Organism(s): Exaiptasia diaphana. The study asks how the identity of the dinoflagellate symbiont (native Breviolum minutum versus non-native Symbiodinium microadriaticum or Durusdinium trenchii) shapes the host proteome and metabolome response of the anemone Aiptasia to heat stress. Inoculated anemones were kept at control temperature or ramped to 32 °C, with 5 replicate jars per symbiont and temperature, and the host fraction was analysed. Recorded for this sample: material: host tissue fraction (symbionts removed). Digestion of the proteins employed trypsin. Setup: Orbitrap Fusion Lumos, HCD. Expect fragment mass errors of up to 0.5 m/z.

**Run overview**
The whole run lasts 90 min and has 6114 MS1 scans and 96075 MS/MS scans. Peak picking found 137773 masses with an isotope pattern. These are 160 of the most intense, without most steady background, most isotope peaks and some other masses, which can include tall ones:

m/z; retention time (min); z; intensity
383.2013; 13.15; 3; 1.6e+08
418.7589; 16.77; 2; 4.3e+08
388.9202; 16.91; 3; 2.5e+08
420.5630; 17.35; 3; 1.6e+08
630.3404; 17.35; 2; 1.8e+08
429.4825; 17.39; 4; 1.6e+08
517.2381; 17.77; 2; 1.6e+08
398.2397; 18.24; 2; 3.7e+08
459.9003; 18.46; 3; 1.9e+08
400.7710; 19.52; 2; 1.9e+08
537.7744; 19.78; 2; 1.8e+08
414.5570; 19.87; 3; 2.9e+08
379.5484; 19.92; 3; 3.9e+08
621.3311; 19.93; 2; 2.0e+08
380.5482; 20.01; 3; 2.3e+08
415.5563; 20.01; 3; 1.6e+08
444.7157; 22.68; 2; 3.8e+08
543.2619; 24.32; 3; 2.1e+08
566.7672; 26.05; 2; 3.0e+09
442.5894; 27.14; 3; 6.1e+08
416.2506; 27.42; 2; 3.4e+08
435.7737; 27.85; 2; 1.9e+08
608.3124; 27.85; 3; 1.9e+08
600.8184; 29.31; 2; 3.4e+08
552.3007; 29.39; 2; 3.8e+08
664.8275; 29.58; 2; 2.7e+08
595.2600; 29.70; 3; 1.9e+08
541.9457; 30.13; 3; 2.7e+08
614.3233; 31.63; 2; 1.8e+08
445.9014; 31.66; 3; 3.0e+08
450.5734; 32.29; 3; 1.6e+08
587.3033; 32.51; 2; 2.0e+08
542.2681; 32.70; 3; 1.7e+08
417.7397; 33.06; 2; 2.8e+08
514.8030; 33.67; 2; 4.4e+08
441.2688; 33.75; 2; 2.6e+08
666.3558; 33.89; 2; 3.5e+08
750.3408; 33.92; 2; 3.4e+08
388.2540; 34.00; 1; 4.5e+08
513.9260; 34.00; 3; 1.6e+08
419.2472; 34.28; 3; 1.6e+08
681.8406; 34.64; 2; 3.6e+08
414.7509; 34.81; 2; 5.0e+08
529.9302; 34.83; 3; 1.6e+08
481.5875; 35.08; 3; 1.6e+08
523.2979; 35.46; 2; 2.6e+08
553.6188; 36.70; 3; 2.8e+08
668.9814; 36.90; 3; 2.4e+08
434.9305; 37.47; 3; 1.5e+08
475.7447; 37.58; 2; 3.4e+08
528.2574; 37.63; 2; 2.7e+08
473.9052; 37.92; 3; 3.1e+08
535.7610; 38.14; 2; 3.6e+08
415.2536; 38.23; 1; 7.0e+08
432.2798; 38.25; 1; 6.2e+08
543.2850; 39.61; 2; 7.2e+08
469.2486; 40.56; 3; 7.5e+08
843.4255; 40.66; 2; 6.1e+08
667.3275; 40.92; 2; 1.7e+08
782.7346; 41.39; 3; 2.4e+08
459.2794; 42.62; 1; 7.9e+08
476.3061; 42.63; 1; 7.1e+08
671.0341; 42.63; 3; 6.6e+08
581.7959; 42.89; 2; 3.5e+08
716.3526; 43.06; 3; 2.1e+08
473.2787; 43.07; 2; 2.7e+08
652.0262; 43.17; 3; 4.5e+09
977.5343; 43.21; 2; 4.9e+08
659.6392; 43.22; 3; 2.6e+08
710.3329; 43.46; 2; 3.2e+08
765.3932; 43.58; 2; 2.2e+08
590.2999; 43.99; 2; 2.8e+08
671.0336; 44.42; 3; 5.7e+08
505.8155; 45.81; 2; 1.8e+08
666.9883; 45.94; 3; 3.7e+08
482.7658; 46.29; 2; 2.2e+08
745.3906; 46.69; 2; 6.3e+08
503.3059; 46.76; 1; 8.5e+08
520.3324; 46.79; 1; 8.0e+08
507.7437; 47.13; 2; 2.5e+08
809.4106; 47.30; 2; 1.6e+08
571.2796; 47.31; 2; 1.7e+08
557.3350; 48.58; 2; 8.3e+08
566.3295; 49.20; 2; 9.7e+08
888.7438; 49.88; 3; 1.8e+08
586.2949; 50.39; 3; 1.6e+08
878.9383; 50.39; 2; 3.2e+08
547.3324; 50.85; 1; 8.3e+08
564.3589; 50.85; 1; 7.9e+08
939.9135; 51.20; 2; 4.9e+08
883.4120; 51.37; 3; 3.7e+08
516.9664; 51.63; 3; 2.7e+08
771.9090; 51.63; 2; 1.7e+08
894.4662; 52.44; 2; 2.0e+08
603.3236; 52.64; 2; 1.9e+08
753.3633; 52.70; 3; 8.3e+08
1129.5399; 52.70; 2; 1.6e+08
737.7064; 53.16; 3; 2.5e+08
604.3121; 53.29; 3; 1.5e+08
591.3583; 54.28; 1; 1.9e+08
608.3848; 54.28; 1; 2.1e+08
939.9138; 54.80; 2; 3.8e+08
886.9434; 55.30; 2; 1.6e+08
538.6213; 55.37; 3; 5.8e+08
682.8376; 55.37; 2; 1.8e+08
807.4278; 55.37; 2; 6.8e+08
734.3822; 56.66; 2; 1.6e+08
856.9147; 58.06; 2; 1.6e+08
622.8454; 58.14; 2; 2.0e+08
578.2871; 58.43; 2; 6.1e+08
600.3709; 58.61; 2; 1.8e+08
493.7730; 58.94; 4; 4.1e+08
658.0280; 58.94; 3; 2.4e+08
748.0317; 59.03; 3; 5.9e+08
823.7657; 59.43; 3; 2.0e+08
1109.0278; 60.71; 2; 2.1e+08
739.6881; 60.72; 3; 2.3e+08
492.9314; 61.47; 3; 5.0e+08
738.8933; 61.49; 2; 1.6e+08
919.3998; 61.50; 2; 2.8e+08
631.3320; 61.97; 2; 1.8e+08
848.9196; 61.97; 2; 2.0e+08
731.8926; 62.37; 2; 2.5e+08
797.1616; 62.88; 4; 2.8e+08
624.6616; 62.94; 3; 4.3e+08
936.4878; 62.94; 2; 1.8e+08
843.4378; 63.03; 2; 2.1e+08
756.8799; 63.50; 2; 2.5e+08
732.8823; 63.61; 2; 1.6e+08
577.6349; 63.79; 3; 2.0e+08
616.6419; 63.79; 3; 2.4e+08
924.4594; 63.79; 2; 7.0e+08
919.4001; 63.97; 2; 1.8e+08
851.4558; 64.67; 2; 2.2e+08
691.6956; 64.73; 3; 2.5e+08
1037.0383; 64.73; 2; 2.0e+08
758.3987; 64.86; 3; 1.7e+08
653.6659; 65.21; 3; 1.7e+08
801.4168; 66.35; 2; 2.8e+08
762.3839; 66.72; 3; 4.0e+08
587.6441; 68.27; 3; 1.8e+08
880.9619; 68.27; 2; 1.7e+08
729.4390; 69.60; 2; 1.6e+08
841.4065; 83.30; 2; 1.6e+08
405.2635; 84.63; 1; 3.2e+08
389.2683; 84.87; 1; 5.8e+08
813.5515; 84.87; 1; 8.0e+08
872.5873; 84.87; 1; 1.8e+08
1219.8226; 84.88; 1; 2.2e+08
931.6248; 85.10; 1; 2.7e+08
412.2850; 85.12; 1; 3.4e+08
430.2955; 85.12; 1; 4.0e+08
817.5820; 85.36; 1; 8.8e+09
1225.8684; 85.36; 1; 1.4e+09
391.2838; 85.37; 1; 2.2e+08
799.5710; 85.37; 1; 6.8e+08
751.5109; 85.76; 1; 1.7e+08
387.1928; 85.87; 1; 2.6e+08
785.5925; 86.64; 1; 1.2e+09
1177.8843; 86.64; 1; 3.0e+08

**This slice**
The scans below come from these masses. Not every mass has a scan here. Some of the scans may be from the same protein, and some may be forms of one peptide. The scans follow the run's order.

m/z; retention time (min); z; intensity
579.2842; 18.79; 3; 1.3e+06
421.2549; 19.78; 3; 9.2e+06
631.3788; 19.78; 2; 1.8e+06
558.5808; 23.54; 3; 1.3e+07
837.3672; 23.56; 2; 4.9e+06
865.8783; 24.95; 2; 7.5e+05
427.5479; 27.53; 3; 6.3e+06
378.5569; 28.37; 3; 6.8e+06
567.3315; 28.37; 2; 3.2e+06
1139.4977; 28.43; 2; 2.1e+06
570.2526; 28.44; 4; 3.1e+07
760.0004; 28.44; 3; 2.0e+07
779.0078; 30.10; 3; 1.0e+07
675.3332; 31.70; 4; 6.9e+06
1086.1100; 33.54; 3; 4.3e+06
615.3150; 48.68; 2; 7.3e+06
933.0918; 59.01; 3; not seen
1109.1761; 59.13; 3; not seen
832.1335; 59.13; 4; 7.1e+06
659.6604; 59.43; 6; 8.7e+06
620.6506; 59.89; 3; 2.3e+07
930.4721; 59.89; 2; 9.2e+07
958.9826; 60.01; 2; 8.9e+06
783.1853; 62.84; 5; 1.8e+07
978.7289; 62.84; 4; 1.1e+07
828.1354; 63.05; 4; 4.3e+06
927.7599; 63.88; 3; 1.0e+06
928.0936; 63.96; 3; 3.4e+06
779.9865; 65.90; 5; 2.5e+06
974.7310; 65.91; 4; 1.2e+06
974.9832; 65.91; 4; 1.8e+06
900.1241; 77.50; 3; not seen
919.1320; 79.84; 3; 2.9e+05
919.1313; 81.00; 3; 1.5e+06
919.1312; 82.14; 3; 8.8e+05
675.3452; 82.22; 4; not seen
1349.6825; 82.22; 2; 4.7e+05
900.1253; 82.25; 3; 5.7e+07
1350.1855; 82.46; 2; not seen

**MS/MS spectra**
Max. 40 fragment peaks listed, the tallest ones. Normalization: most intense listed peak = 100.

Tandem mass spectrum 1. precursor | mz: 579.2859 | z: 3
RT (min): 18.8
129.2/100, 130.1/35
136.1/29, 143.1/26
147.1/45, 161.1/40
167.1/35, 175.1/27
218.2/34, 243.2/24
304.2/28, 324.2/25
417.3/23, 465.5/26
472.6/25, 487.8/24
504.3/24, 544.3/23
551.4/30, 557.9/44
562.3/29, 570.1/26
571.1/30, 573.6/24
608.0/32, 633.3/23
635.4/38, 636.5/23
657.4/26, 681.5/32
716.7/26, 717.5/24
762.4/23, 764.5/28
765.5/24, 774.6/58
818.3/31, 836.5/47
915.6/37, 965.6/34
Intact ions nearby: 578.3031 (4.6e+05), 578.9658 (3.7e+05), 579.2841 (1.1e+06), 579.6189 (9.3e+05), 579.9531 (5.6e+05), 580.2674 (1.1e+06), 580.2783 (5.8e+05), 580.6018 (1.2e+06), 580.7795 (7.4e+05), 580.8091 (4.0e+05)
Peptide call: TSDAFKANHEAFAGAAK
Conf.: near certain, 99%
Explained peaks: y1-18 = 129.2; y1 = 147.1; a2 = 161.1; y2 = 218.2; b3 = 304.2; y5 = 417.3; b5-18 = 504.3; b10(2+) = 551.4; p-18(3+) = 573.6; y12(2+) = 608.0; b6-17 = 633.3; y7 = 635.4; y13(2+) = 681.5; y8 = 764.5; y15(2+) = 774.6; y16(2+) = 818.3

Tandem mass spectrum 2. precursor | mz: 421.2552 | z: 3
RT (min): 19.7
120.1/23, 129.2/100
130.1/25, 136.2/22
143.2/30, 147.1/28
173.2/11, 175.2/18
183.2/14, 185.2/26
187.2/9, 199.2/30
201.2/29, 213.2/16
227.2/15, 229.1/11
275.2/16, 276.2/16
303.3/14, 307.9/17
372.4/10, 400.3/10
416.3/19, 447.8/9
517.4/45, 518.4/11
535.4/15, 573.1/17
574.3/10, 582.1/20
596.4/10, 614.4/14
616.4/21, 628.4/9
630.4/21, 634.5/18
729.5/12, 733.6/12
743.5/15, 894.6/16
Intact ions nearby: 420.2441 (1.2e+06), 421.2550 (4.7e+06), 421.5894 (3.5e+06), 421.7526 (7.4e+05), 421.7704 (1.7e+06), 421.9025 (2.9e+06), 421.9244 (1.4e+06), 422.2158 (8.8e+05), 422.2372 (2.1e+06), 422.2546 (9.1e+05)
Peptide call: VEGDKVVLFKK
Conf.: near certain, 99%
Explained peaks: immonium F = 120.1; y1-18 = 129.2; y1 = 147.1; a2 or b4(2+) = 201.2; b2 = 229.1; y2 = 275.2; y9(2+) or y4-18 = 517.4; y4 = 535.4; y10(2+) = 582.1; b6 = 628.4; y5 = 634.5; y6 = 733.6

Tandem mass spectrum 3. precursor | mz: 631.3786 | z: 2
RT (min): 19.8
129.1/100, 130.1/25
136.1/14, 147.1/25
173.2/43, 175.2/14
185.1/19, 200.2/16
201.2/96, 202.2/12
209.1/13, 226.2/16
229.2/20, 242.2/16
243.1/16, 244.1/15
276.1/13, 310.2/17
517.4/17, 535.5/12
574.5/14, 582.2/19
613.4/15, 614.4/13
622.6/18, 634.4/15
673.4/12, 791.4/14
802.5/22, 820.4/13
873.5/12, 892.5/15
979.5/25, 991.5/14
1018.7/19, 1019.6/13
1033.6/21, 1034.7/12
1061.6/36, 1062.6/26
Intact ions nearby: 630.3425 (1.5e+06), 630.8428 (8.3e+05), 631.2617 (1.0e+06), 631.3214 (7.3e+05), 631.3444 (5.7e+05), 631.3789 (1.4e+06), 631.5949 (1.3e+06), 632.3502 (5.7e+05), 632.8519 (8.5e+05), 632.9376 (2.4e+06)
The same neutral mass as scan 2, at another charge and at about the same time. The peaks in common include that scan's b2, y1, y4, y5 and y10(2+).
Peptide call: VEGDKVVLFKK
Conf.: near certain, 99%
Explained peaks: y1-18 = 129.1; y1 = 147.1; a2 = 201.2; b2 = 229.2; y4-18 or y9(2+) = 517.4; y4 = 535.5; y10(2+) = 582.2; p-18(2+) = 622.6; y5 = 634.4; y9 = 1033.6; y9 iso1 = 1034.7

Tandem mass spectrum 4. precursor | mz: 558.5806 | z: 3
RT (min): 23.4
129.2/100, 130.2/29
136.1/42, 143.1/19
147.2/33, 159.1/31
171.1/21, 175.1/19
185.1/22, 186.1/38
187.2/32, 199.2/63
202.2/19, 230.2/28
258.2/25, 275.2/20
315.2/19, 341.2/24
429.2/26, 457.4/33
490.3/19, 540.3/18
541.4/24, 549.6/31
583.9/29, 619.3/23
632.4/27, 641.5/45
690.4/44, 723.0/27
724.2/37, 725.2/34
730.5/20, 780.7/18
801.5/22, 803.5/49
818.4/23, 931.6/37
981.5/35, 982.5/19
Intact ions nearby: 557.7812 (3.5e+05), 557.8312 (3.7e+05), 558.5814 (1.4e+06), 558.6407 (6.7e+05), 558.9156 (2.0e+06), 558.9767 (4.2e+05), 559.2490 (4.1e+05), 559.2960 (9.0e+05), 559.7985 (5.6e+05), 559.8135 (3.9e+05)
Peptide call: NDYDGKYDADEIQK
Conf.: near certain, 99%
Explained peaks: y1-18 = 129.2; immonium Y = 136.1; y1 = 147.2; a2 = 202.2; b2 = 230.2; y2-17 = 258.2; y2 = 275.2; b4-18 = 490.3; y10(2+) = 583.9; y5 = 632.4; y11(2+) = 641.5; y12(2+) = 723.0; y13(2+) = 780.7; y7-17 = 801.5; y7 = 818.4; y8 = 981.5; y8 iso1 = 982.5

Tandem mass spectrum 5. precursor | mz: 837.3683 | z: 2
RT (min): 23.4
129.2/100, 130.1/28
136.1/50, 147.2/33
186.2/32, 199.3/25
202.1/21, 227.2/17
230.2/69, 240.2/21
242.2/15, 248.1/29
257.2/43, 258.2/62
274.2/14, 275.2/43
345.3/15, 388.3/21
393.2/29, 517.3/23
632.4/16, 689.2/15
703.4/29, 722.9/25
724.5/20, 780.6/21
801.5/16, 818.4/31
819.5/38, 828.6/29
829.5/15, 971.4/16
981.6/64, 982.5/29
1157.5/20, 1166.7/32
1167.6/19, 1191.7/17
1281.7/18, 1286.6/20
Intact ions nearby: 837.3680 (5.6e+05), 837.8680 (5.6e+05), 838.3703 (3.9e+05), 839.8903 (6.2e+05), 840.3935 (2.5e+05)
The same neutral mass as scan 4, in a different charge state and at about the same time. Shared peaks include scan 4's b2, y1, y2, y5, y7, y8, y12(2+) and y13(2+).
Peptide call: NDYDGKYDADEIQK
Conf.: near certain, 99%
Explained peaks: y1-18 = 129.2; immonium Y = 136.1; y1 = 147.2; a2 = 202.1; b2 = 230.2; y2-18 = 257.2; y2-17 = 258.2; y2 = 275.2; y3 = 388.3; b3 = 393.2; y4 = 517.3; y5 = 632.4; y6 = 703.4; y12(2+) = 722.9; y13(2+) = 780.6; y7-17 = 801.5; y7 = 818.4; p-18(2+) = 828.6; b8 = 971.4; y8 = 981.6; y8 iso1 = 982.5; b10 = 1157.5; y10 = 1166.7; y10 iso1 = 1167.6; y11 = 1281.7; b11 = 1286.6

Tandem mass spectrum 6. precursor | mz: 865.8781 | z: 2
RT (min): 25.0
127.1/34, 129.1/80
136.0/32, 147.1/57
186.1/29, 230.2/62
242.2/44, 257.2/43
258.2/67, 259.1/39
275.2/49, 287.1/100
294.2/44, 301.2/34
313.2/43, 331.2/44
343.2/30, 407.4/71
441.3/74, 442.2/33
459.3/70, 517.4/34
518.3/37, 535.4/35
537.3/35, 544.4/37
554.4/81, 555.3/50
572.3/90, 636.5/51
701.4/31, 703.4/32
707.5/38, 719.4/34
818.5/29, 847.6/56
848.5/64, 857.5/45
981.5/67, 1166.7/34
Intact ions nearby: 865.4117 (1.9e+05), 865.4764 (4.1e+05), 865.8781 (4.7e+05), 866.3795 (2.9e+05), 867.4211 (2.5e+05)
Against scan 5, the neutral mass is about 57.02 Da heavier. Recurring here: scan 5's y1, y2, y4, y6, y7, y8 and y10. Moved by the same mass: that scan's b2 to 287.1.
Peptide call: [Carbamidomethyl]-NDYDGKYDADEIQK
Conf.: toss-up, 55%
Runners-up: ND[Carbamidomethyl]YDGKYDADEIQK (long shot, 5%); NDYD[Carbamidomethyl]GKYDADEIQK (long shot, 5%)
Explained peaks for the leading candidate: y1-18 = 129.1; immonium Y = 136.0; y1 = 147.1; y3-18(2+) or y3-17(2+) = 186.1; y2-18 = 257.2; y2 = 275.2; b2 = 287.1; y4 = 517.4; y6 = 703.4; y7 = 818.5; y8 = 981.5; y10 = 1166.7

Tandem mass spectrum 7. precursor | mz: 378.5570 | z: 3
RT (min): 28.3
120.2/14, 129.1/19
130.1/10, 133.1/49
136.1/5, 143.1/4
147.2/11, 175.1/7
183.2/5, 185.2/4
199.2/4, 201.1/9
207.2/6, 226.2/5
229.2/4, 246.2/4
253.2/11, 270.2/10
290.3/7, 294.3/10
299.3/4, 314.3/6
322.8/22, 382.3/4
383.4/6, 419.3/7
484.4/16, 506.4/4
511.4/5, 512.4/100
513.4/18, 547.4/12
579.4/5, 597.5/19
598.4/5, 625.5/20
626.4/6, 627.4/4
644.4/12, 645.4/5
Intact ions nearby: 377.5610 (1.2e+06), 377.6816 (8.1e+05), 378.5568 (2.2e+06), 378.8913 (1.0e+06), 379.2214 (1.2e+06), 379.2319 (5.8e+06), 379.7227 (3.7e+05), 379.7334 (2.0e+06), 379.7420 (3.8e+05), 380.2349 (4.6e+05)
Against scan 3, the neutral mass is about 128.09 Da lighter. Shared peaks include that scan's b2 and y1. Shifted by that mass: scan 3's y5 to 506.4 (y4 here).
Peptide call: VEGDKVVLFK
Conf.: very likely, 90%
Explained peaks: immonium F = 120.2; y1-18 = 129.1; y1 = 147.2; a2 or b4(2+) = 201.1; b2 = 229.2; y2 = 294.3; y4 = 506.4

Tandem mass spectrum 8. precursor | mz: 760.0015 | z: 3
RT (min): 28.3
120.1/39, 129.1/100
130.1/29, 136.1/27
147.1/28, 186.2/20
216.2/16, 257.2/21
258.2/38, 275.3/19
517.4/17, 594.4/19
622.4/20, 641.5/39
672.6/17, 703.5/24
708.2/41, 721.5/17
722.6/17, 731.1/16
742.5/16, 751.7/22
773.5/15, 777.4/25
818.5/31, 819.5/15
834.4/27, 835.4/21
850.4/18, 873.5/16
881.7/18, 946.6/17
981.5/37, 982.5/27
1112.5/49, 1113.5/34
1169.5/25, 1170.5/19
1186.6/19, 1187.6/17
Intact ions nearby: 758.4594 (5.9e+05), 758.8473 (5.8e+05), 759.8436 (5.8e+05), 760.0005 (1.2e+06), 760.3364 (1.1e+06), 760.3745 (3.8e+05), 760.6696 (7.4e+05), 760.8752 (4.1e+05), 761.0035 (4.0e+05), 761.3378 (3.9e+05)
Compared with scan 5, the neutral mass is about 604.26 Da heavier. Recurring here: that scan's y1, y2, y4, y6, y7 and y8. Shifted by that mass: that scan's b2 to 834.4 (b7 here).
Peptide call: FDEGRNDYDGKYDADEIQK
Conf.: near certain, 99%
Explained peaks: immonium F = 120.1; y1-18 = 129.1; immonium Y = 136.1; y1 = 147.1; y2-18 = 257.2; y2 = 275.3; y4 = 517.4; y11(2+) = 641.5; y6 = 703.5; b12(2+) = 731.1; y7 = 818.5; y7 iso1 = 819.5; b7 = 834.4; b15(2+) = 881.7; y8 = 981.5; y8 iso1 = 982.5; b9 = 1112.5; b9 iso1 = 1113.5; b10 = 1169.5; b10 iso1 = 1170.5

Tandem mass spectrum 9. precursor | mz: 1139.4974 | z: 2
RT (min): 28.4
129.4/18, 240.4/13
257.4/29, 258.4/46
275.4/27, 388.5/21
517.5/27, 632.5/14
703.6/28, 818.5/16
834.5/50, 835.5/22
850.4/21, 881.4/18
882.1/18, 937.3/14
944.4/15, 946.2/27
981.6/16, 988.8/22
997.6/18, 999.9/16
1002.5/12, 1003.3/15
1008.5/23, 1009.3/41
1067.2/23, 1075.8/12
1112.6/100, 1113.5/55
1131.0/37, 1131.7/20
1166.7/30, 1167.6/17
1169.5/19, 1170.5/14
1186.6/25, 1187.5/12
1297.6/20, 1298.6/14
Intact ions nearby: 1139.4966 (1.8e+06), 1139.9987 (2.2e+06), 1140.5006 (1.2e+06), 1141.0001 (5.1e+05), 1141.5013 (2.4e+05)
The same neutral mass as scan 8, in a different charge state and at about the same time. Shared peaks include scan 8's b7, b9, b10, y2, y4, y6, y7 and y8.
Peptide call: FDEGRNDYDGKYDADEIQK
Conf.: near certain, 99%
Explained peaks: y2-18 = 257.4; y2-17 = 258.4; y2 = 275.4; y3 = 388.5; y4 = 517.5; y5 = 632.5; y6 = 703.6; y7 = 818.5; b7 = 834.5; b7 iso1 = 835.5; y16(2+) = 944.4; b16(2+) = 946.2; y8 = 981.6; b8 = 997.6; y17(2+) = 1008.5; b9 = 1112.6; b9 iso1 = 1113.5; p-18(2+) = 1131.0; y10 = 1166.7; y10 iso1 = 1167.6; b10 = 1169.5; b10 iso1 = 1170.5; b11 = 1297.6; b11 iso1 = 1298.6

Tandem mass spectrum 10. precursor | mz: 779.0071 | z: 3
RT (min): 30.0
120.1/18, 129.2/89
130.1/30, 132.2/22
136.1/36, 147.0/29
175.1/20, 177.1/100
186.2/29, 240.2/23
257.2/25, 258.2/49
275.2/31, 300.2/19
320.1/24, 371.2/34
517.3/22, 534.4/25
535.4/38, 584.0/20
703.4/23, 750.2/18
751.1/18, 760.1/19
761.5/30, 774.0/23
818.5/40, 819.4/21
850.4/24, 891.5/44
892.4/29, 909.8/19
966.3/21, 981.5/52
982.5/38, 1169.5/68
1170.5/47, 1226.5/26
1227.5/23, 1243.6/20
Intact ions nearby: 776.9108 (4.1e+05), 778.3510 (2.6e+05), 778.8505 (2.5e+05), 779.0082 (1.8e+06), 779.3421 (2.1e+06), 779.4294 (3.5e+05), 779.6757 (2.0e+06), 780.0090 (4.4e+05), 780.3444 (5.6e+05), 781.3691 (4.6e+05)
Against scan 8, this peptide measures about 57.02 Da heavier. Shared peaks include that scan's y1, y2, y4, y6, y7 and y8. Shifted by that mass, divided by the ion's charge: scan 8's b7 to 891.5, b9 to 1169.5, b10 to 1226.5, b15(2+) to 909.8.
Peptide call: [Carbamidomethyl]-FDEGRNDYDGKYDADEIQK
Conf.: likely, 65%
Explained peaks: immonium F = 120.1; y1-18 = 129.2; immonium Y = 136.1; y1 = 147.0; a1 = 177.1; y2-18 = 257.2; y2-17 = 258.2; y2 = 275.2; b2 = 320.1; y4 = 517.3; y10(2+) = 584.0; y6 = 703.4; y7 = 818.5; y7 iso1 = 819.4; b7 = 891.5; b7 iso1 = 892.4; b15(2+) = 909.8; y8 = 981.5; y8 iso1 = 982.5; b9 = 1169.5; b9 iso1 = 1170.5; b10 = 1226.5; b10 iso1 = 1227.5

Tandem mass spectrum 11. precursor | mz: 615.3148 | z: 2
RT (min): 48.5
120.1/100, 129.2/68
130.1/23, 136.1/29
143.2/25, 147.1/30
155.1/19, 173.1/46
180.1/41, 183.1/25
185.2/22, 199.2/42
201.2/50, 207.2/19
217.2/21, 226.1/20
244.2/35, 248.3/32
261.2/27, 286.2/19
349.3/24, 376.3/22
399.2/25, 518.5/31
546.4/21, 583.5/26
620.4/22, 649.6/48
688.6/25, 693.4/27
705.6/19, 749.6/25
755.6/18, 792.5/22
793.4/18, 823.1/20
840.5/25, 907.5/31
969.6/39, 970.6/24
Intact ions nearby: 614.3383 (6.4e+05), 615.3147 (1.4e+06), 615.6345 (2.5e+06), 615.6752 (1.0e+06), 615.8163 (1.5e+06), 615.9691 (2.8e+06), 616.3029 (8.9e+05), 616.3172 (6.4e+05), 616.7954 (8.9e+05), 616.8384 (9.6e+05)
Peptide call: IM[Oxidation]EFFGIQTK
Conf.: near certain, 99%
Explained peaks: immonium F = 120.1; y1-18 = 129.2; y1 = 147.1; y2 = 248.3; b2 = 261.2; y3 = 376.3; y5 = 546.4; y6 = 693.4; y7 = 840.5; y8 = 969.6; y8 iso1 = 970.6

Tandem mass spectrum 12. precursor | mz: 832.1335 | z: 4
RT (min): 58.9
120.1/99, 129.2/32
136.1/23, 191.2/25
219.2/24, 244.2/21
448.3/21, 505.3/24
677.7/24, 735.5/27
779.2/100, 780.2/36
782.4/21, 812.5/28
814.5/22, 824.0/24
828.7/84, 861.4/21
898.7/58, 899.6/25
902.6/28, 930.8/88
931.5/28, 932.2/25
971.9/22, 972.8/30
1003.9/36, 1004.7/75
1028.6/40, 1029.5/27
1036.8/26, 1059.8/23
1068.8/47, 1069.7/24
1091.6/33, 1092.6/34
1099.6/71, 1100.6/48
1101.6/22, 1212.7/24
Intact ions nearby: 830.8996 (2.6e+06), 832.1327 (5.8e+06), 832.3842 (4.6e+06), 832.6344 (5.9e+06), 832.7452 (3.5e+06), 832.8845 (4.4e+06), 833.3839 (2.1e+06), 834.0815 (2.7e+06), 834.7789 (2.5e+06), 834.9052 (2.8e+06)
Peptide call: AFTNAADGIDDVEFGM[Oxidation]VSDAAIASEHKVEGDK
Conf.: near certain, 99%
Explained peaks: immonium F = 120.1; y1-18 = 129.2; a2 = 191.2; b2 = 219.2; y2-18 = 244.2; y4 = 448.3; b5 = 505.3; y14(2+) = 735.5; y15(2+) = 779.2; y7 = 812.5; y16(2+) = 828.7; b9 = 861.4; y18(2+) = 930.8; y19(2+) = 1003.9; y9 = 1028.6; y9 iso1 = 1029.5; y30(3+) = 1036.8; y20-18(2+) = 1059.8; y20(2+) = 1068.8; b11 = 1091.6; y10 = 1099.6; y10 iso1 = 1100.6; y11 = 1212.7

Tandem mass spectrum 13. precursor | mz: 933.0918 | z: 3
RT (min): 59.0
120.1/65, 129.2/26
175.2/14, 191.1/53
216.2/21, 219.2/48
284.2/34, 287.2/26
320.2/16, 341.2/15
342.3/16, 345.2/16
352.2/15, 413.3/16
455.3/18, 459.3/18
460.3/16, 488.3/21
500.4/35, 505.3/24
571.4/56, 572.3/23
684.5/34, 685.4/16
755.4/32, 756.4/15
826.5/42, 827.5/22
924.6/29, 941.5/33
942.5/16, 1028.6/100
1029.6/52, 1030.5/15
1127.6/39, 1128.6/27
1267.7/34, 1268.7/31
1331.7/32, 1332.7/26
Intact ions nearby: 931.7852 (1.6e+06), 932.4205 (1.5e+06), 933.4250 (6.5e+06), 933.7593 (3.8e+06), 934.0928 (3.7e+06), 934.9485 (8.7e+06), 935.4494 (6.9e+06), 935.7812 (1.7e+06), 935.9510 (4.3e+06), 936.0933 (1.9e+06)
Compared with scan 12, this peptide measures about 528.25 Da lighter. Shared peaks include that scan's b2 and b5. Moved by the same mass: scan 12's y7 to 284.2 (y2 here), y9 to 500.4 (y4 here), y10 to 571.4 (y5 here), y11 to 684.5 (y6 here).
Peptide call: AFTNAADGIDDVEFGM[Oxidation]VSDAAIASEHK
Conf.: near certain, 99%
Explained peaks: immonium F = 120.1; y1-18 = 129.2; a2 = 191.1; b2 = 219.2; y2 = 284.2; b3 = 320.2; y3 = 413.3; b5-17 = 488.3; y4 = 500.4; b5 = 505.3; y5 = 571.4; y5 iso1 = 572.3; y6 = 684.5; y6 iso1 = 685.4; y7 = 755.4; y7 iso1 = 756.4; y8 = 826.5; y8 iso1 = 827.5; y9 = 941.5; y9 iso1 = 942.5; y10 = 1028.6; y10 iso1 = 1029.6; y11 = 1127.6; y11 iso1 = 1128.6; y13 = 1331.7; y13 iso1 = 1332.7

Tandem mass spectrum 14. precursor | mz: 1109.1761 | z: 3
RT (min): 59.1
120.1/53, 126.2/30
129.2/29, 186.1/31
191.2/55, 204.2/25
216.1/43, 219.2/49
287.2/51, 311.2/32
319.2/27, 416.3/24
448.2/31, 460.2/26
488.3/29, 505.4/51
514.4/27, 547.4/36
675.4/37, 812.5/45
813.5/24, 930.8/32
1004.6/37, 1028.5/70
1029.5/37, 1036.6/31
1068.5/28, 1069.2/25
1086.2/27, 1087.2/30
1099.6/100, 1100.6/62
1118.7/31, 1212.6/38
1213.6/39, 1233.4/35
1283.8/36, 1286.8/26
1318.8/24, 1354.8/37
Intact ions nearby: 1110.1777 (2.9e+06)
Same neutral mass as scan 12, in a different charge state and at about the same time. Shared peaks include scan 12's y4, y7, y9, y10, y11, y18(2+), y20(2+) and y30(3+).
Peptide call: AFTNAADGIDDVEFGM[Oxidation]VSDAAIASEHKVEGDK
Conf.: very likely, 90%
Explained peaks: immonium F = 120.1; y1-18 = 129.2; a2 = 191.2; b2 = 219.2; y3 = 319.2; b4-18 = 416.3; y4 = 448.2; b5-17 = 488.3; b5 = 505.4; y5 = 547.4; y6 = 675.4; y7 = 812.5; y7 iso1 = 813.5; y18(2+) = 930.8; y9 = 1028.5; y9 iso1 = 1029.5; y30(3+) = 1036.6; y20(2+) = 1068.5; y10 = 1099.6; y10 iso1 = 1100.6; y11 = 1212.6; y23(2+) = 1233.4; y12 = 1283.8; y13 = 1354.8

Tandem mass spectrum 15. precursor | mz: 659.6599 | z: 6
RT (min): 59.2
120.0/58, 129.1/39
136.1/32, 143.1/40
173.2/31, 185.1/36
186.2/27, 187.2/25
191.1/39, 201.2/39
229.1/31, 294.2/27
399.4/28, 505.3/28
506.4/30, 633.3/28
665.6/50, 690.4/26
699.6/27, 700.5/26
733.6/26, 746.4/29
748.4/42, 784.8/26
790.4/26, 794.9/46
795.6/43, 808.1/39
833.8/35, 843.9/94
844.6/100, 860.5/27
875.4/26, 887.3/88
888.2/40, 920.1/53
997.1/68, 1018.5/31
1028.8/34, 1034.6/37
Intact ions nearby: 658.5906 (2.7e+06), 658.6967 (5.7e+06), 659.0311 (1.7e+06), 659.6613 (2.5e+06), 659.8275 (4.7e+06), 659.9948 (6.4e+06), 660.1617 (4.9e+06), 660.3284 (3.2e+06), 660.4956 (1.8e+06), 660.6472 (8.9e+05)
Peptide call: no reliable match

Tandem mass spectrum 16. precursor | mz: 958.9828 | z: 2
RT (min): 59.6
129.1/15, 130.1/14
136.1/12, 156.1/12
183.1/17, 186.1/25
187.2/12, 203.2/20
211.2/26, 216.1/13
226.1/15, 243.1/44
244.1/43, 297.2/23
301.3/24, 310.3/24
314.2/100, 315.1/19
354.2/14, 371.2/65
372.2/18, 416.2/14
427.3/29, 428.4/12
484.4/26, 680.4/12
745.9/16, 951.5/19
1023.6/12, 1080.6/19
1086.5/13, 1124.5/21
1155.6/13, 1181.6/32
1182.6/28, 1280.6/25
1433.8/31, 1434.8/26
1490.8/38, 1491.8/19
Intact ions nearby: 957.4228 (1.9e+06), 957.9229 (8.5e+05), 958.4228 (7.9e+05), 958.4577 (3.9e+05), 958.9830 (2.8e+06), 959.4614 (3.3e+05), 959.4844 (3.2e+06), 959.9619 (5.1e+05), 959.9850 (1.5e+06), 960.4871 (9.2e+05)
Peptide call: not identified

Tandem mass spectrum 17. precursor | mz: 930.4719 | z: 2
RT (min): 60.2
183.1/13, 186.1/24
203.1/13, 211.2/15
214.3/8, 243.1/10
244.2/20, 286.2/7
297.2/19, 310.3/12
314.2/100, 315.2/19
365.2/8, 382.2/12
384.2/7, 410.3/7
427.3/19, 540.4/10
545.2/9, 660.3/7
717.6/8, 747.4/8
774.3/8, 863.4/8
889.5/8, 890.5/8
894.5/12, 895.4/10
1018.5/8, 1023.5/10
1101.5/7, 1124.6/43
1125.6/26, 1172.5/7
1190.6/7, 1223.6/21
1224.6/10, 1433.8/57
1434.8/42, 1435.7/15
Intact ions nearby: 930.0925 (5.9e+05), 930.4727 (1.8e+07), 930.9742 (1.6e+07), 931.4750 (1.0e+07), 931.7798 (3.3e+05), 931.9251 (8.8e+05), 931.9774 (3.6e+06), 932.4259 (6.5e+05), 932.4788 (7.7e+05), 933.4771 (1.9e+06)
Peptide call: ANQLPLVTEFSDETAPK
Conf.: near certain, 99%
Explained peaks: b2 = 186.1; y2 = 244.2; a3 = 286.2; b3-17 = 297.2; b3 = 314.2; y3 = 315.2; b4-17 = 410.3; b4 = 427.3; y5 = 545.2; y6 = 660.3; y13(2+) = 717.6; y7 = 747.4; y14(2+) = 774.3; y8 = 894.5; y9 = 1023.5; y10 = 1124.6; y10 iso1 = 1125.6; y11 = 1223.6; y11 iso1 = 1224.6; y13 = 1433.8; y13 iso1 = 1434.8

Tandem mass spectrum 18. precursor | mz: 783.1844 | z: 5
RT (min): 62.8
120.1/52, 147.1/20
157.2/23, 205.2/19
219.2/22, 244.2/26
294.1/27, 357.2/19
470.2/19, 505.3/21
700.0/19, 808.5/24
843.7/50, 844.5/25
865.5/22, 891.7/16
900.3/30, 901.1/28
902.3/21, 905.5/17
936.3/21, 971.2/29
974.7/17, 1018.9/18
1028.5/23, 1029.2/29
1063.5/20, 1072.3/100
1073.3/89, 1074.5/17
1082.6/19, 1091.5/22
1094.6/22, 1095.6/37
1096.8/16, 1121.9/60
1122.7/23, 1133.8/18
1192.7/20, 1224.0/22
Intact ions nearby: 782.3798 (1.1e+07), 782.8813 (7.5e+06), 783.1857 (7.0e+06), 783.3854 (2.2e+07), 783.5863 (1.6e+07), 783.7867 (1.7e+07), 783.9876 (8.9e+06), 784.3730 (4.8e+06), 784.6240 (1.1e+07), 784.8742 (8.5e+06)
Against scan 14, this peptide measures about 586.38 Da heavier. Recurring here: scan 14's b2 and b5. Moved by the same mass, divided by the ion's charge: scan 14's y3 to 905.5 (y8 here), y5 to 1133.8 (y10 here), y18(2+) to 1224.0 (y23(2+) here).
Peptide call: AFTNAADGIDDVEFGM[Oxidation]VSDAAIASEHKVEGDKVVLFK
Conf.: very likely, 90%
Explained peaks: immonium F = 120.1; y1 = 147.1; b2 = 219.2; y2 = 294.1; b5 = 505.3; y12(2+) = 700.0; y15(2+) = 843.7; y24(3+) = 865.5; y16(2+) = 900.3; y8 = 905.5; y18(2+) = 971.2; y19(2+) = 1028.5; y20(2+) = 1072.3; b11 = 1091.5; y21(2+) = 1121.9; y10 = 1133.8; y23(2+) = 1224.0

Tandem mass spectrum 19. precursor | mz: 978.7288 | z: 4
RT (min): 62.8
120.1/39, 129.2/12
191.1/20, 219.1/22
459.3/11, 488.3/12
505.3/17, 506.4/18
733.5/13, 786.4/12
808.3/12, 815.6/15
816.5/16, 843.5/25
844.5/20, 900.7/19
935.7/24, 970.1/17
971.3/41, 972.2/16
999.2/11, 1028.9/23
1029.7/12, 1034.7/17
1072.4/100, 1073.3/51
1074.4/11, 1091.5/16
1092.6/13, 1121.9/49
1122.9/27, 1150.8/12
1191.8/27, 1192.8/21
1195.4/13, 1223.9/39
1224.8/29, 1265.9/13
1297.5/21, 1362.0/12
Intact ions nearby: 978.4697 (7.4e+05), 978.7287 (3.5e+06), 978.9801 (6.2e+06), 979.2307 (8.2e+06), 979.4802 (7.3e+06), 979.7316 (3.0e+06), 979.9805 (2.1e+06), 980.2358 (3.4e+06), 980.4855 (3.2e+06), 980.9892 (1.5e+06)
Same neutral mass as scan 18, at another charge and at about the same time. Recurring here: scan 18's b2, b5, b11, y18(2+), y19(2+), y20(2+), y21(2+) and y23(2+).
Peptide call: AFTNAADGIDDVEFGM[Oxidation]VSDAAIASEHKVEGDKVVLFK
Conf.: near certain, 99%
Explained peaks: immonium F = 120.1; y1-18 = 129.2; a2 = 191.1; b2 = 219.1; y4-18 or b5-17 = 488.3; b5 = 505.3; y4 = 506.4; y6 = 733.5; y23(3+) = 816.5; y15(2+) or b9-18 = 843.5; y17(2+) = 935.7; y18(2+) = 971.3; y19(2+) = 1028.9; y9 = 1034.7; y20(2+) = 1072.4; b11 = 1091.5; b11 iso1 = 1092.6; y21(2+) = 1121.9; y22(2+) = 1195.4; y23(2+) = 1223.9; y24(2+) = 1297.5; y25(2+) = 1362.0

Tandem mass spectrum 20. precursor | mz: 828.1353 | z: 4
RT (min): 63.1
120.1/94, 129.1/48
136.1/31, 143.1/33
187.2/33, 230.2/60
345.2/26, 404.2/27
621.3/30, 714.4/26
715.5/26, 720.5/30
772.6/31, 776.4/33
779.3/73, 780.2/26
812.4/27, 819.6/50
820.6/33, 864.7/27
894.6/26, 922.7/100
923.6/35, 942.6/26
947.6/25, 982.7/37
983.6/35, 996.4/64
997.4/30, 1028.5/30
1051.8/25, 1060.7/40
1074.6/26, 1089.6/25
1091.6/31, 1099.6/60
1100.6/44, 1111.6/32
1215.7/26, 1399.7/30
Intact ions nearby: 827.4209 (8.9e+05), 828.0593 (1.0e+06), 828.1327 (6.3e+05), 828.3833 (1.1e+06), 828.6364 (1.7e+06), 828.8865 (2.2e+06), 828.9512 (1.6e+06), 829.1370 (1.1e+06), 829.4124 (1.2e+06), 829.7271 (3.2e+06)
Relative to scan 12, this peptide measures about 15.99 Da lighter. The peaks in common include that scan's b11, y7, y9 and y10. Moved by the same mass, divided by the ion's charge: scan 12's y18(2+) to 922.7, y20(2+) to 1060.7.
Peptide call: AFTNAADGIDDVEFGMVSDAAIASEHKVEGDK
Conf.: very likely, 90%
Explained peaks: immonium F = 120.1; y1-18 = 129.1; y7 = 812.4; y18(2+) = 922.7; y19(2+) = 996.4; y9 = 1028.5; y20-18(2+) = 1051.8; y20(2+) = 1060.7; b11 = 1091.6; y10 = 1099.6; y10 iso1 = 1100.6

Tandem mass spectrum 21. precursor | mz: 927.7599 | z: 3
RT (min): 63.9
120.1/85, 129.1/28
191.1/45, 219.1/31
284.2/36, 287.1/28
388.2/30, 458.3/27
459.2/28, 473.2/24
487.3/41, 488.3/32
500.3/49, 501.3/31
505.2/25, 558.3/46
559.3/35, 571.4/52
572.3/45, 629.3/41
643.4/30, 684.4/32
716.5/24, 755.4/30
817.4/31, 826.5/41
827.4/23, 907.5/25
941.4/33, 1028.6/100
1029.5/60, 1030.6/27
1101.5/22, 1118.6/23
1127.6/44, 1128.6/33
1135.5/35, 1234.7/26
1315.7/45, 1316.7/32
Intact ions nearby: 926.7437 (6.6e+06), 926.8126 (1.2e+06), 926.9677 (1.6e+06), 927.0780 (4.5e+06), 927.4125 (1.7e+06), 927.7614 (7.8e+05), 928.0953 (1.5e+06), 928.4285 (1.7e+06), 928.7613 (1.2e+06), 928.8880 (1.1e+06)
Compared with scan 13, the neutral mass is about 16.00 Da lighter. Shared peaks include scan 13's y4, y5, y6, y7, y8, y9, y10 and y11. Shifted by that mass: scan 13's y13 to 1315.7.
Peptide call: AFTNAADGIDDVEFGMVSDAAIASEHK
Conf.: near certain, 99%
Explained peaks: immonium F = 120.1; y1-18 = 129.1; a2 = 191.1; b2 = 219.1; y2 = 284.2; b5-18 = 487.3; y4 = 500.3; b5 = 505.2; b6-18 = 558.3; y5 = 571.4; y6 = 684.4; y7 = 755.4; y8 = 826.5; y8 iso1 = 827.4; y9 = 941.4; y10 = 1028.6; y10 iso1 = 1029.5; y11 = 1127.6; y11 iso1 = 1128.6; y13 = 1315.7; y13 iso1 = 1316.7

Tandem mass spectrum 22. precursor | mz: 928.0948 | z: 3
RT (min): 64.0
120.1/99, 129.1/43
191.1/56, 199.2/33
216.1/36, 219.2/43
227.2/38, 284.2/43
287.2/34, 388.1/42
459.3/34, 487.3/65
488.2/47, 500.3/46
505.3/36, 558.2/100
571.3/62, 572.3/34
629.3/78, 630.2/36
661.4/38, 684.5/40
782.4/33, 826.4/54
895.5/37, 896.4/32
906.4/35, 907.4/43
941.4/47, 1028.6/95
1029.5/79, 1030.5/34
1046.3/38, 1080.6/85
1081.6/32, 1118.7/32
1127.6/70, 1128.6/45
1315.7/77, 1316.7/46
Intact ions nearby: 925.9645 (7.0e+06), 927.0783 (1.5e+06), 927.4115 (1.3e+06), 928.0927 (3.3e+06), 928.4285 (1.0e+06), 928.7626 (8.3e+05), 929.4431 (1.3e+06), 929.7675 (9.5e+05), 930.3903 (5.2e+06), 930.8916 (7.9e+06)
Peptide call: AFTNAADGIDDVEFGMVSDAAIASEHK isolated at M+1
Conf.: near certain, 99%
Explained peaks: immonium F = 120.1; a2 = 191.1; b2 = 219.2; y2 = 284.2; b5-18 = 487.3; y4 = 500.3; b5 = 505.3; y5 = 571.3; y6 = 684.5; y8 = 826.4; y9 = 941.4; y10 = 1028.6; y10 iso1 = 1029.5; y20(2+) = 1046.3; y11 = 1127.6; y11 iso1 = 1128.6; y13 = 1315.7; y13 iso1 = 1316.7

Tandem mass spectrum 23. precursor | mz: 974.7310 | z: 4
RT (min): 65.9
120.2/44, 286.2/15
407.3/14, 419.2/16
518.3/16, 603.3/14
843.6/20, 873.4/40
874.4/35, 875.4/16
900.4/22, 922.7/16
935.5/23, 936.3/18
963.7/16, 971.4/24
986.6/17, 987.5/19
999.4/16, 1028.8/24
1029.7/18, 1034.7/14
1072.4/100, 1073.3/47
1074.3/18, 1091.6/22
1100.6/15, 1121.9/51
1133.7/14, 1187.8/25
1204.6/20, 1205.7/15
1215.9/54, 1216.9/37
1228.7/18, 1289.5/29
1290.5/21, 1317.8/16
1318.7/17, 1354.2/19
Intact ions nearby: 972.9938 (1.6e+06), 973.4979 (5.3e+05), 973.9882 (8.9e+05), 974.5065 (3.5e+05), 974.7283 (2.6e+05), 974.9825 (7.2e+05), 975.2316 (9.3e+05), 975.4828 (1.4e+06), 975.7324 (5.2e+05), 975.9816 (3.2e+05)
Relative to scan 18, the neutral mass is about 15.99 Da lighter. The peaks in common include scan 18's b11, y10, y15(2+), y16(2+), y18(2+), y19(2+), y20(2+) and y21(2+). Moved by the same mass, divided by the ion's charge: scan 18's y23(2+) to 1215.9.
Peptide call: AFTNAADGIDDVEFGMVSDAAIASEHKVEGDKVVLFK
Conf.: very likely, 90%
Explained peaks: immonium F = 120.2; y3 = 407.3; y15(2+) = 843.6; y16(2+) = 900.4; y17(2+) = 935.5; y18(2+) = 971.4; y19(2+) = 1028.8; y9 = 1034.7; y20(2+) = 1072.4; b11 = 1091.6; y21(2+) = 1121.9; y10 = 1133.7; y23(2+) = 1215.9; y24(2+) = 1289.5

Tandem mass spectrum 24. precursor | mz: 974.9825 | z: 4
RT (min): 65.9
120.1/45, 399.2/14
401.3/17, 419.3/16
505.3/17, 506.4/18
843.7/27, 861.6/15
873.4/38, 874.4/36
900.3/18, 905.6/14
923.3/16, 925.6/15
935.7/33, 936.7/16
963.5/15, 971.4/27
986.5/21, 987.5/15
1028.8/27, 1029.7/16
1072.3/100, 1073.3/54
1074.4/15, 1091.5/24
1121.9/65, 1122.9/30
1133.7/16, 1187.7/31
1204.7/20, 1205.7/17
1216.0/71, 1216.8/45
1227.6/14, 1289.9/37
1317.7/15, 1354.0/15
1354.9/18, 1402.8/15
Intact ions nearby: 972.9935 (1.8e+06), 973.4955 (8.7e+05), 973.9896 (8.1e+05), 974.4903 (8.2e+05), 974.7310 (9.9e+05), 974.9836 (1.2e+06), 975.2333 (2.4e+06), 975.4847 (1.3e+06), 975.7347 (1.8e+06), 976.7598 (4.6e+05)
Peptide call: AFTNAADGIDDVEFGMVSDAAIASEHKVEGDKVVLFK isolated at M+1
Conf.: very likely, 90%
Explained peaks: immonium F = 120.1; b5 = 505.3; y4 = 506.4; y15(2+) = 843.7; b9 = 861.6; y16(2+) = 900.3; y8 = 905.6; y17(2+) = 935.7; y18(2+) = 971.4; y19(2+) = 1028.8; y20(2+) = 1072.3; b11 = 1091.5; y21(2+) = 1121.9; y10 = 1133.7; y23(2+) = 1216.0; y25(2+) = 1354.0

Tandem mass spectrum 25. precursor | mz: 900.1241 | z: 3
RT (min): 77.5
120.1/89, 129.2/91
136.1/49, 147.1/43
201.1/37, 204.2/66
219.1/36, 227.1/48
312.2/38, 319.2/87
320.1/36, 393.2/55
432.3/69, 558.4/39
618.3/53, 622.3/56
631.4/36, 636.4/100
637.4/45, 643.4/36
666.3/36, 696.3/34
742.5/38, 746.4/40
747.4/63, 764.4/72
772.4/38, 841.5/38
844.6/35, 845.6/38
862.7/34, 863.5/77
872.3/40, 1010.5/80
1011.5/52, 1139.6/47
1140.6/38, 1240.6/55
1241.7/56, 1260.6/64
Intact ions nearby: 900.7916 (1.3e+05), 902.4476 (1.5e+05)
Peptide call: YKPTQPEISSEVVTEFVQGFLDGK
Conf.: near certain, 99%
Explained peaks: immonium F = 120.1; y1-18 = 129.2; immonium Y = 136.1; y1 = 147.1; y2 = 204.2; y3 = 319.2; y4 = 432.3; b5 = 618.3; y6 = 636.4; y6 iso1 = 637.4; y7 = 764.4; y8 = 863.5; y9 = 1010.5; y9 iso1 = 1011.5; y10 = 1139.6; y10 iso1 = 1140.6; y11 = 1240.6; b11 = 1260.6

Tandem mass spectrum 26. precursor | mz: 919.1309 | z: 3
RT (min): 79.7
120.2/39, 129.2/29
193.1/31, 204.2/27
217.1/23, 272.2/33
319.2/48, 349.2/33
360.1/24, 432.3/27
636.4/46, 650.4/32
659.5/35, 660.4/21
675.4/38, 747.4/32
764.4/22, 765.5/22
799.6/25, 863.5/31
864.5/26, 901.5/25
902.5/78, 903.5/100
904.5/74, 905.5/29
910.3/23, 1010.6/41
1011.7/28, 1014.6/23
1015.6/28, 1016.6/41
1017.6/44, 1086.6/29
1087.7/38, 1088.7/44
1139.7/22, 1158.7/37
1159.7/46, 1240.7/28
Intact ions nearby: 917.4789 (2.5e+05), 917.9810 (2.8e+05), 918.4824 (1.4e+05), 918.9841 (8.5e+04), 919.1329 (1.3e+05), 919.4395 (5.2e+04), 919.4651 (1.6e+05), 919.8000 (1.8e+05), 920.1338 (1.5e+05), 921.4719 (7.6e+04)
Relative to scan 25, the neutral mass is about 57.02 Da heavier. Recurring here: scan 25's y3, y4, y6, y7, y8, y9, y10 and y11. Shifted by that mass: that scan's b5 to 675.4.
Peptide call: [Carbamidomethyl]-YKPTQPEISSEVVTEFVQGFLDGK
Conf.: likely, 65%
Explained peaks: immonium F = 120.2; y1-18 = 129.2; a1 = 193.1; y2 = 204.2; y3 = 319.2; b2 = 349.2; y4 = 432.3; y6 = 636.4; b11(2+) = 659.5; b5 = 675.4; y7-17 = 747.4; y7 = 764.4; y8 = 863.5; b7 = 901.5; y9 = 1010.6; y9 iso1 = 1011.7; b8 = 1014.6; y10 = 1139.7; y11 = 1240.7

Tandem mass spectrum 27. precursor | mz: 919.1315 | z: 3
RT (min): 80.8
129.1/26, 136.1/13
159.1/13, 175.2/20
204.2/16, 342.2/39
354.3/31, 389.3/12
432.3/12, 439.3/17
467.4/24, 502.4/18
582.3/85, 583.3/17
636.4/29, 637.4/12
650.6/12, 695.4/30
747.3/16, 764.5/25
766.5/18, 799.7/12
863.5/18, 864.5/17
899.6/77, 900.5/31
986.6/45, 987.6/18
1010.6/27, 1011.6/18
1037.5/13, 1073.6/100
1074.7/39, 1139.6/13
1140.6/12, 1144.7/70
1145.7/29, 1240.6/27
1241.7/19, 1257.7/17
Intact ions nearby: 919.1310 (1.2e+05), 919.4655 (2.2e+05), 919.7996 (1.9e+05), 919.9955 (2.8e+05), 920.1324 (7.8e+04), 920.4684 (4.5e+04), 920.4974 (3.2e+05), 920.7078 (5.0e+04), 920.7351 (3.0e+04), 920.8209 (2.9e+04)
Peptide call: [Carbamidomethyl]-YKPTQPEISSEVVTEFVQGFLDGK
Conf.: long shot, 25%
Runners-up: YKPTQPEISSE[Carbamidomethyl]VVTEFVQGFLDGK (long shot, 5%); YKPTQPE[Carbamidomethyl]ISSEVVTEFVQGFLDGK (long shot, 5%)
Explained peaks for the leading candidate: y1-18 = 129.1; immonium Y = 136.1; b2(2+) = 175.2; y2 = 204.2; y4 = 432.3; y6 = 636.4; y6 iso1 = 637.4; y7 = 764.5; y8 = 863.5; a8 = 986.6; y9 = 1010.6; y9 iso1 = 1011.6; a9 = 1073.6; y10 = 1139.6; y11 = 1240.6; y11 iso1 = 1241.7

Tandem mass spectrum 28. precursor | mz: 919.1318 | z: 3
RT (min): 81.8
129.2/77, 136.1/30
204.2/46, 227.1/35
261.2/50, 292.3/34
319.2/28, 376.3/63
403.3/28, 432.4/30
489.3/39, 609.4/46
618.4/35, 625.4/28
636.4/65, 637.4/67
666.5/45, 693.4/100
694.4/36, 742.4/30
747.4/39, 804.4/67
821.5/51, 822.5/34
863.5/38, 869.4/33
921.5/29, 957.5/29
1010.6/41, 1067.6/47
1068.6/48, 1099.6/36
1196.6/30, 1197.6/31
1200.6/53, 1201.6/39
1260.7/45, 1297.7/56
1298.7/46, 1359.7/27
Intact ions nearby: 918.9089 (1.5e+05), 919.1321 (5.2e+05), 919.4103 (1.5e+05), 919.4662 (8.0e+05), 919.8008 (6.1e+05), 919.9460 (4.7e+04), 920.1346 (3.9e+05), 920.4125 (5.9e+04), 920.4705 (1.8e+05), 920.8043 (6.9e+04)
Peptide call: no peptide assigned

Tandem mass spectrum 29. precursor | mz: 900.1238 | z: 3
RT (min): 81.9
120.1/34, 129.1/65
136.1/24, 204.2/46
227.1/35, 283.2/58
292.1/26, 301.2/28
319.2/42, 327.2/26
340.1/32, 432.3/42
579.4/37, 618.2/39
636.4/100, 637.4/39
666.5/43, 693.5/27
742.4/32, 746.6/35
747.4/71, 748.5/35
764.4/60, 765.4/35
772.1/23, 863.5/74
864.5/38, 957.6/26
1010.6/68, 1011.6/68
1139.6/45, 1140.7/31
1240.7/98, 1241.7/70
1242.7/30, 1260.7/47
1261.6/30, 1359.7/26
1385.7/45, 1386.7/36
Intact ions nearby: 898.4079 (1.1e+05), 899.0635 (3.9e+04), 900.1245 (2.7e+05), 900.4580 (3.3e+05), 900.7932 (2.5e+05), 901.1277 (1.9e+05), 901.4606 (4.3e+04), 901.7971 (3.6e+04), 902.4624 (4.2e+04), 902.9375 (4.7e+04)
The same precursor as scan 25, but 4 min later. Recurring here: scan 25's y3, y4, y6, y7, y8, y9, y10 and y11.
Peptide call: YKPTQPEISSEVVTEFVQGFLDGK
Conf.: near certain, 99%
Explained peaks: immonium F = 120.1; y1-18 = 129.1; immonium Y = 136.1; y2 = 204.2; b2 = 292.1; y3-18 = 301.2; y3 = 319.2; y4 = 432.3; y5 = 579.4; y6 = 636.4; y6 iso1 = 637.4; y7 = 764.4; y7 iso1 = 765.4; y8 = 863.5; y8 iso1 = 864.5; b8 = 957.6; y9 = 1010.6; y10 = 1139.6; y10 iso1 = 1140.7; y11 = 1240.7; y11 iso1 = 1241.7; b11 = 1260.7; b11 iso1 = 1261.6; b12 = 1359.7

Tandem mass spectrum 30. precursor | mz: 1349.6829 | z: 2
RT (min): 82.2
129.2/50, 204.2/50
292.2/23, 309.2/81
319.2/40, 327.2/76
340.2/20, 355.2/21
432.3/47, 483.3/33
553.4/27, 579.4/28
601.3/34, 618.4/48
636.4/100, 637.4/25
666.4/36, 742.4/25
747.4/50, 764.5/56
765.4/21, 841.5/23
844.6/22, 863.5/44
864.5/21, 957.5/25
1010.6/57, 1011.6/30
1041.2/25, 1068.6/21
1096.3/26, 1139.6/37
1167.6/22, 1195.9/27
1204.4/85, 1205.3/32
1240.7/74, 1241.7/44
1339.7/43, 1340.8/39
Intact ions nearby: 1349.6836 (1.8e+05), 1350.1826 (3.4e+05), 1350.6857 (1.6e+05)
The same neutral mass as scan 25, at another charge, but 5 min later. Shared peaks include scan 25's y3, y4, y6, y7, y8, y9, y10 and y11.
Peptide call: YKPTQPEISSEVVTEFVQGFLDGK
Conf.: near certain, 99%
Explained peaks: y1-18 = 129.2; y2 = 204.2; b2 = 292.2; y3 = 319.2; y4 = 432.3; y5 = 579.4; b5-17 = 601.3; b5 = 618.4; y6 = 636.4; y6 iso1 = 637.4; y7-17 = 747.4; y7 = 764.5; y7 iso1 = 765.4; b7 = 844.6; y8 = 863.5; y8 iso1 = 864.5; b8 = 957.5; y9 = 1010.6; y9 iso1 = 1011.6; y19(2+) = 1041.2; y20-18(2+) = 1096.3; y10 = 1139.6; y22(2+) = 1204.4; y11 = 1240.7; y11 iso1 = 1241.7; y12 = 1339.7

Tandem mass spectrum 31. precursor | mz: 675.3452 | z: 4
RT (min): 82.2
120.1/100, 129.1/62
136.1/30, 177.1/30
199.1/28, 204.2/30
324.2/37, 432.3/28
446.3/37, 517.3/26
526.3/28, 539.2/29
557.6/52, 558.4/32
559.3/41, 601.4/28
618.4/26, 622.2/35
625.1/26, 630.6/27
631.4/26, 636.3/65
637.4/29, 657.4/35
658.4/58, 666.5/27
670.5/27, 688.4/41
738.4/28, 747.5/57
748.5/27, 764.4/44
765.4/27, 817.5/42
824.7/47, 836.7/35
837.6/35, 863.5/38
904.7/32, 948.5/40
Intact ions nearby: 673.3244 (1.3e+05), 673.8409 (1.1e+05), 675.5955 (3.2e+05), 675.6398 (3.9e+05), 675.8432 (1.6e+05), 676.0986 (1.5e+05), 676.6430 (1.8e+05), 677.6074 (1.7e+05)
The same neutral mass as scan 30, at another charge and at about the same time. Shared peaks include that scan's b5, y2, y4, y6, y7 and y8.
Peptide call: YKPTQPEISSEVVTEFVQGFLDGK
Conf.: very likely, 90%
Explained peaks: immonium F = 120.1; y1-18 = 129.1; immonium Y = 136.1; y2 = 204.2; y4 = 432.3; b5-17 = 601.4; b5 = 618.4; y6 = 636.3; y6 iso1 = 637.4; y12(2+) = 670.5; y7 = 764.4; y7 iso1 = 765.4; y8 = 863.5

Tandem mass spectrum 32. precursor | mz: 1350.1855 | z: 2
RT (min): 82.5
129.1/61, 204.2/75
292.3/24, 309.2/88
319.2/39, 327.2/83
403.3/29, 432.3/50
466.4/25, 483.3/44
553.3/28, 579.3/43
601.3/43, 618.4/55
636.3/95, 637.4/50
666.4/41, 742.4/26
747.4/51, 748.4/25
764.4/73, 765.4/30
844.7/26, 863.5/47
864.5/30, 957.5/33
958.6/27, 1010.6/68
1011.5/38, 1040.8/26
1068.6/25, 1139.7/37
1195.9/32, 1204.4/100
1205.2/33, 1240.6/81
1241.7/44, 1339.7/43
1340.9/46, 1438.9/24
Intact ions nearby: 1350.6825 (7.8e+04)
Peptide call: YKPTQPEISSEVVTEFVQGFLDGK isolated at M+1
Conf.: near certain, 99%
Explained peaks: y1-18 = 129.1; y2 = 204.2; b2 = 292.3; y3 = 319.2; y4 = 432.3; y5 = 579.3; b5-17 = 601.3; b5 = 618.4; y6 = 636.3; y6 iso1 = 637.4; y7-17 = 747.4; y7-17 iso1 = 748.4; y7 = 764.4; y7 iso1 = 765.4; y8 = 863.5; y8 iso1 = 864.5; b8 = 957.5; y9 = 1010.6; y9 iso1 = 1011.5; y19(2+) = 1040.8; y10 = 1139.7; y22(2+) = 1204.4; y11 = 1240.6; y11 iso1 = 1241.7; y12 = 1339.7; p-18(2+) = 1340.9; y13 = 1438.9

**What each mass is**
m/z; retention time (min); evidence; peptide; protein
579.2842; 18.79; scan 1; TSDAFKANHEAFAGAAK; Protein disulfide-isomerase (A0A913X8F3)
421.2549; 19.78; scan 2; VEGDKVVLFKK; Protein disulfide-isomerase (A0A913X8F3)
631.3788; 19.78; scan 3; VEGDKVVLFKK; Protein disulfide-isomerase (A0A913X8F3)
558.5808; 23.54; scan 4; NDYDGKYDADEIQK; Protein disulfide-isomerase (A0A913X8F3)
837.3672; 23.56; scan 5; NDYDGKYDADEIQK; Protein disulfide-isomerase (A0A913X8F3)
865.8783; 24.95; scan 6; [Carbamidomethyl]-NDYDGKYDADEIQK (uncertain); Protein disulfide-isomerase (A0A913X8F3), if the peptide is right
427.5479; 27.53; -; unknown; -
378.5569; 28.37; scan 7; VEGDKVVLFK; Protein disulfide-isomerase (A0A913X8F3)
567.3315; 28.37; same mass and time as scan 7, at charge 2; VEGDKVVLFK; Protein disulfide-isomerase (A0A913X8F3)
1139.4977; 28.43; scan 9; FDEGRNDYDGKYDADEIQK; Protein disulfide-isomerase (A0A913X8F3)
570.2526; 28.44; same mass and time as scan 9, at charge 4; FDEGRNDYDGKYDADEIQK; Protein disulfide-isomerase (A0A913X8F3)
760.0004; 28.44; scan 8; FDEGRNDYDGKYDADEIQK; Protein disulfide-isomerase (A0A913X8F3)
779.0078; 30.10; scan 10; [Carbamidomethyl]-FDEGRNDYDGKYDADEIQK (uncertain); Protein disulfide-isomerase (A0A913X8F3), if the peptide is right
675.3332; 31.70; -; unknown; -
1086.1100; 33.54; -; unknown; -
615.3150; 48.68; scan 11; IM[Oxidation]EFFGIQTK; Protein disulfide-isomerase (A0A913X8F3)
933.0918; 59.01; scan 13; AFTNAADGIDDVEFGM[Oxidation]VSDAAIASEHK; Protein disulfide-isomerase (A0A913X8F3)
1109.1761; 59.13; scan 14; AFTNAADGIDDVEFGM[Oxidation]VSDAAIASEHKVEGDK; Protein disulfide-isomerase (A0A913X8F3)
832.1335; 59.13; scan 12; AFTNAADGIDDVEFGM[Oxidation]VSDAAIASEHKVEGDK; Protein disulfide-isomerase (A0A913X8F3)
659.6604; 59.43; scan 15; unknown; -
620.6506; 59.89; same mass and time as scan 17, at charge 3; ANQLPLVTEFSDETAPK; Protein disulfide-isomerase (A0A913X8F3)
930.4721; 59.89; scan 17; ANQLPLVTEFSDETAPK; Protein disulfide-isomerase (A0A913X8F3)
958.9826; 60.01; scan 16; unknown; -
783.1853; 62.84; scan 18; AFTNAADGIDDVEFGM[Oxidation]VSDAAIASEHKVEGDKVVLFK; Protein disulfide-isomerase (A0A913X8F3)
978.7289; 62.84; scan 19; AFTNAADGIDDVEFGM[Oxidation]VSDAAIASEHKVEGDKVVLFK; Protein disulfide-isomerase (A0A913X8F3)
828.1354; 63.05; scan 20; AFTNAADGIDDVEFGMVSDAAIASEHKVEGDK; Protein disulfide-isomerase (A0A913X8F3)
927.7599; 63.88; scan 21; AFTNAADGIDDVEFGMVSDAAIASEHK; Protein disulfide-isomerase (A0A913X8F3)
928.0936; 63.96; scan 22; AFTNAADGIDDVEFGMVSDAAIASEHK isolated at M+1; Protein disulfide-isomerase (A0A913X8F3)
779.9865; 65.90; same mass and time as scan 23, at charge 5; AFTNAADGIDDVEFGMVSDAAIASEHKVEGDKVVLFK; Protein disulfide-isomerase (A0A913X8F3)
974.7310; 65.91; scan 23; AFTNAADGIDDVEFGMVSDAAIASEHKVEGDKVVLFK; Protein disulfide-isomerase (A0A913X8F3)
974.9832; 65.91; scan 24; AFTNAADGIDDVEFGMVSDAAIASEHKVEGDKVVLFK isolated at M+1; Protein disulfide-isomerase (A0A913X8F3)
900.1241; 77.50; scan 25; YKPTQPEISSEVVTEFVQGFLDGK; Protein disulfide-isomerase (A0A913X8F3)
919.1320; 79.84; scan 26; [Carbamidomethyl]-YKPTQPEISSEVVTEFVQGFLDGK (uncertain); Protein disulfide-isomerase (A0A913X8F3), if the peptide is right
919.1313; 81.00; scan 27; [Carbamidomethyl]-YKPTQPEISSEVVTEFVQGFLDGK (only a guess); Protein disulfide-isomerase (A0A913X8F3), if the peptide is right
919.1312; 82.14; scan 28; unknown; -
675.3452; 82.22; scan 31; YKPTQPEISSEVVTEFVQGFLDGK; Protein disulfide-isomerase (A0A913X8F3)
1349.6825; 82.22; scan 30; YKPTQPEISSEVVTEFVQGFLDGK; Protein disulfide-isomerase (A0A913X8F3)
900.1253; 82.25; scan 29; YKPTQPEISSEVVTEFVQGFLDGK; Protein disulfide-isomerase (A0A913X8F3)
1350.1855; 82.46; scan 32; YKPTQPEISSEVVTEFVQGFLDGK isolated at M+1; Protein disulfide-isomerase (A0A913X8F3)

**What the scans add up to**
- Scans 1, 2, 3, 4, 5, 7, 8, 9, 11, 12, 13, 14, 17, 18, 19, 20, 21, 22, 23, 24, 25, 29, 30, 31 and 32: 11 peptides of Protein disulfide-isomerase (A0A913X8F3). These scans cover residues 167-223, 227-243, 260-276, 297-306 and 324-347 of its 520 residues. Scans 6, 10, 26 and 27 may belong here too.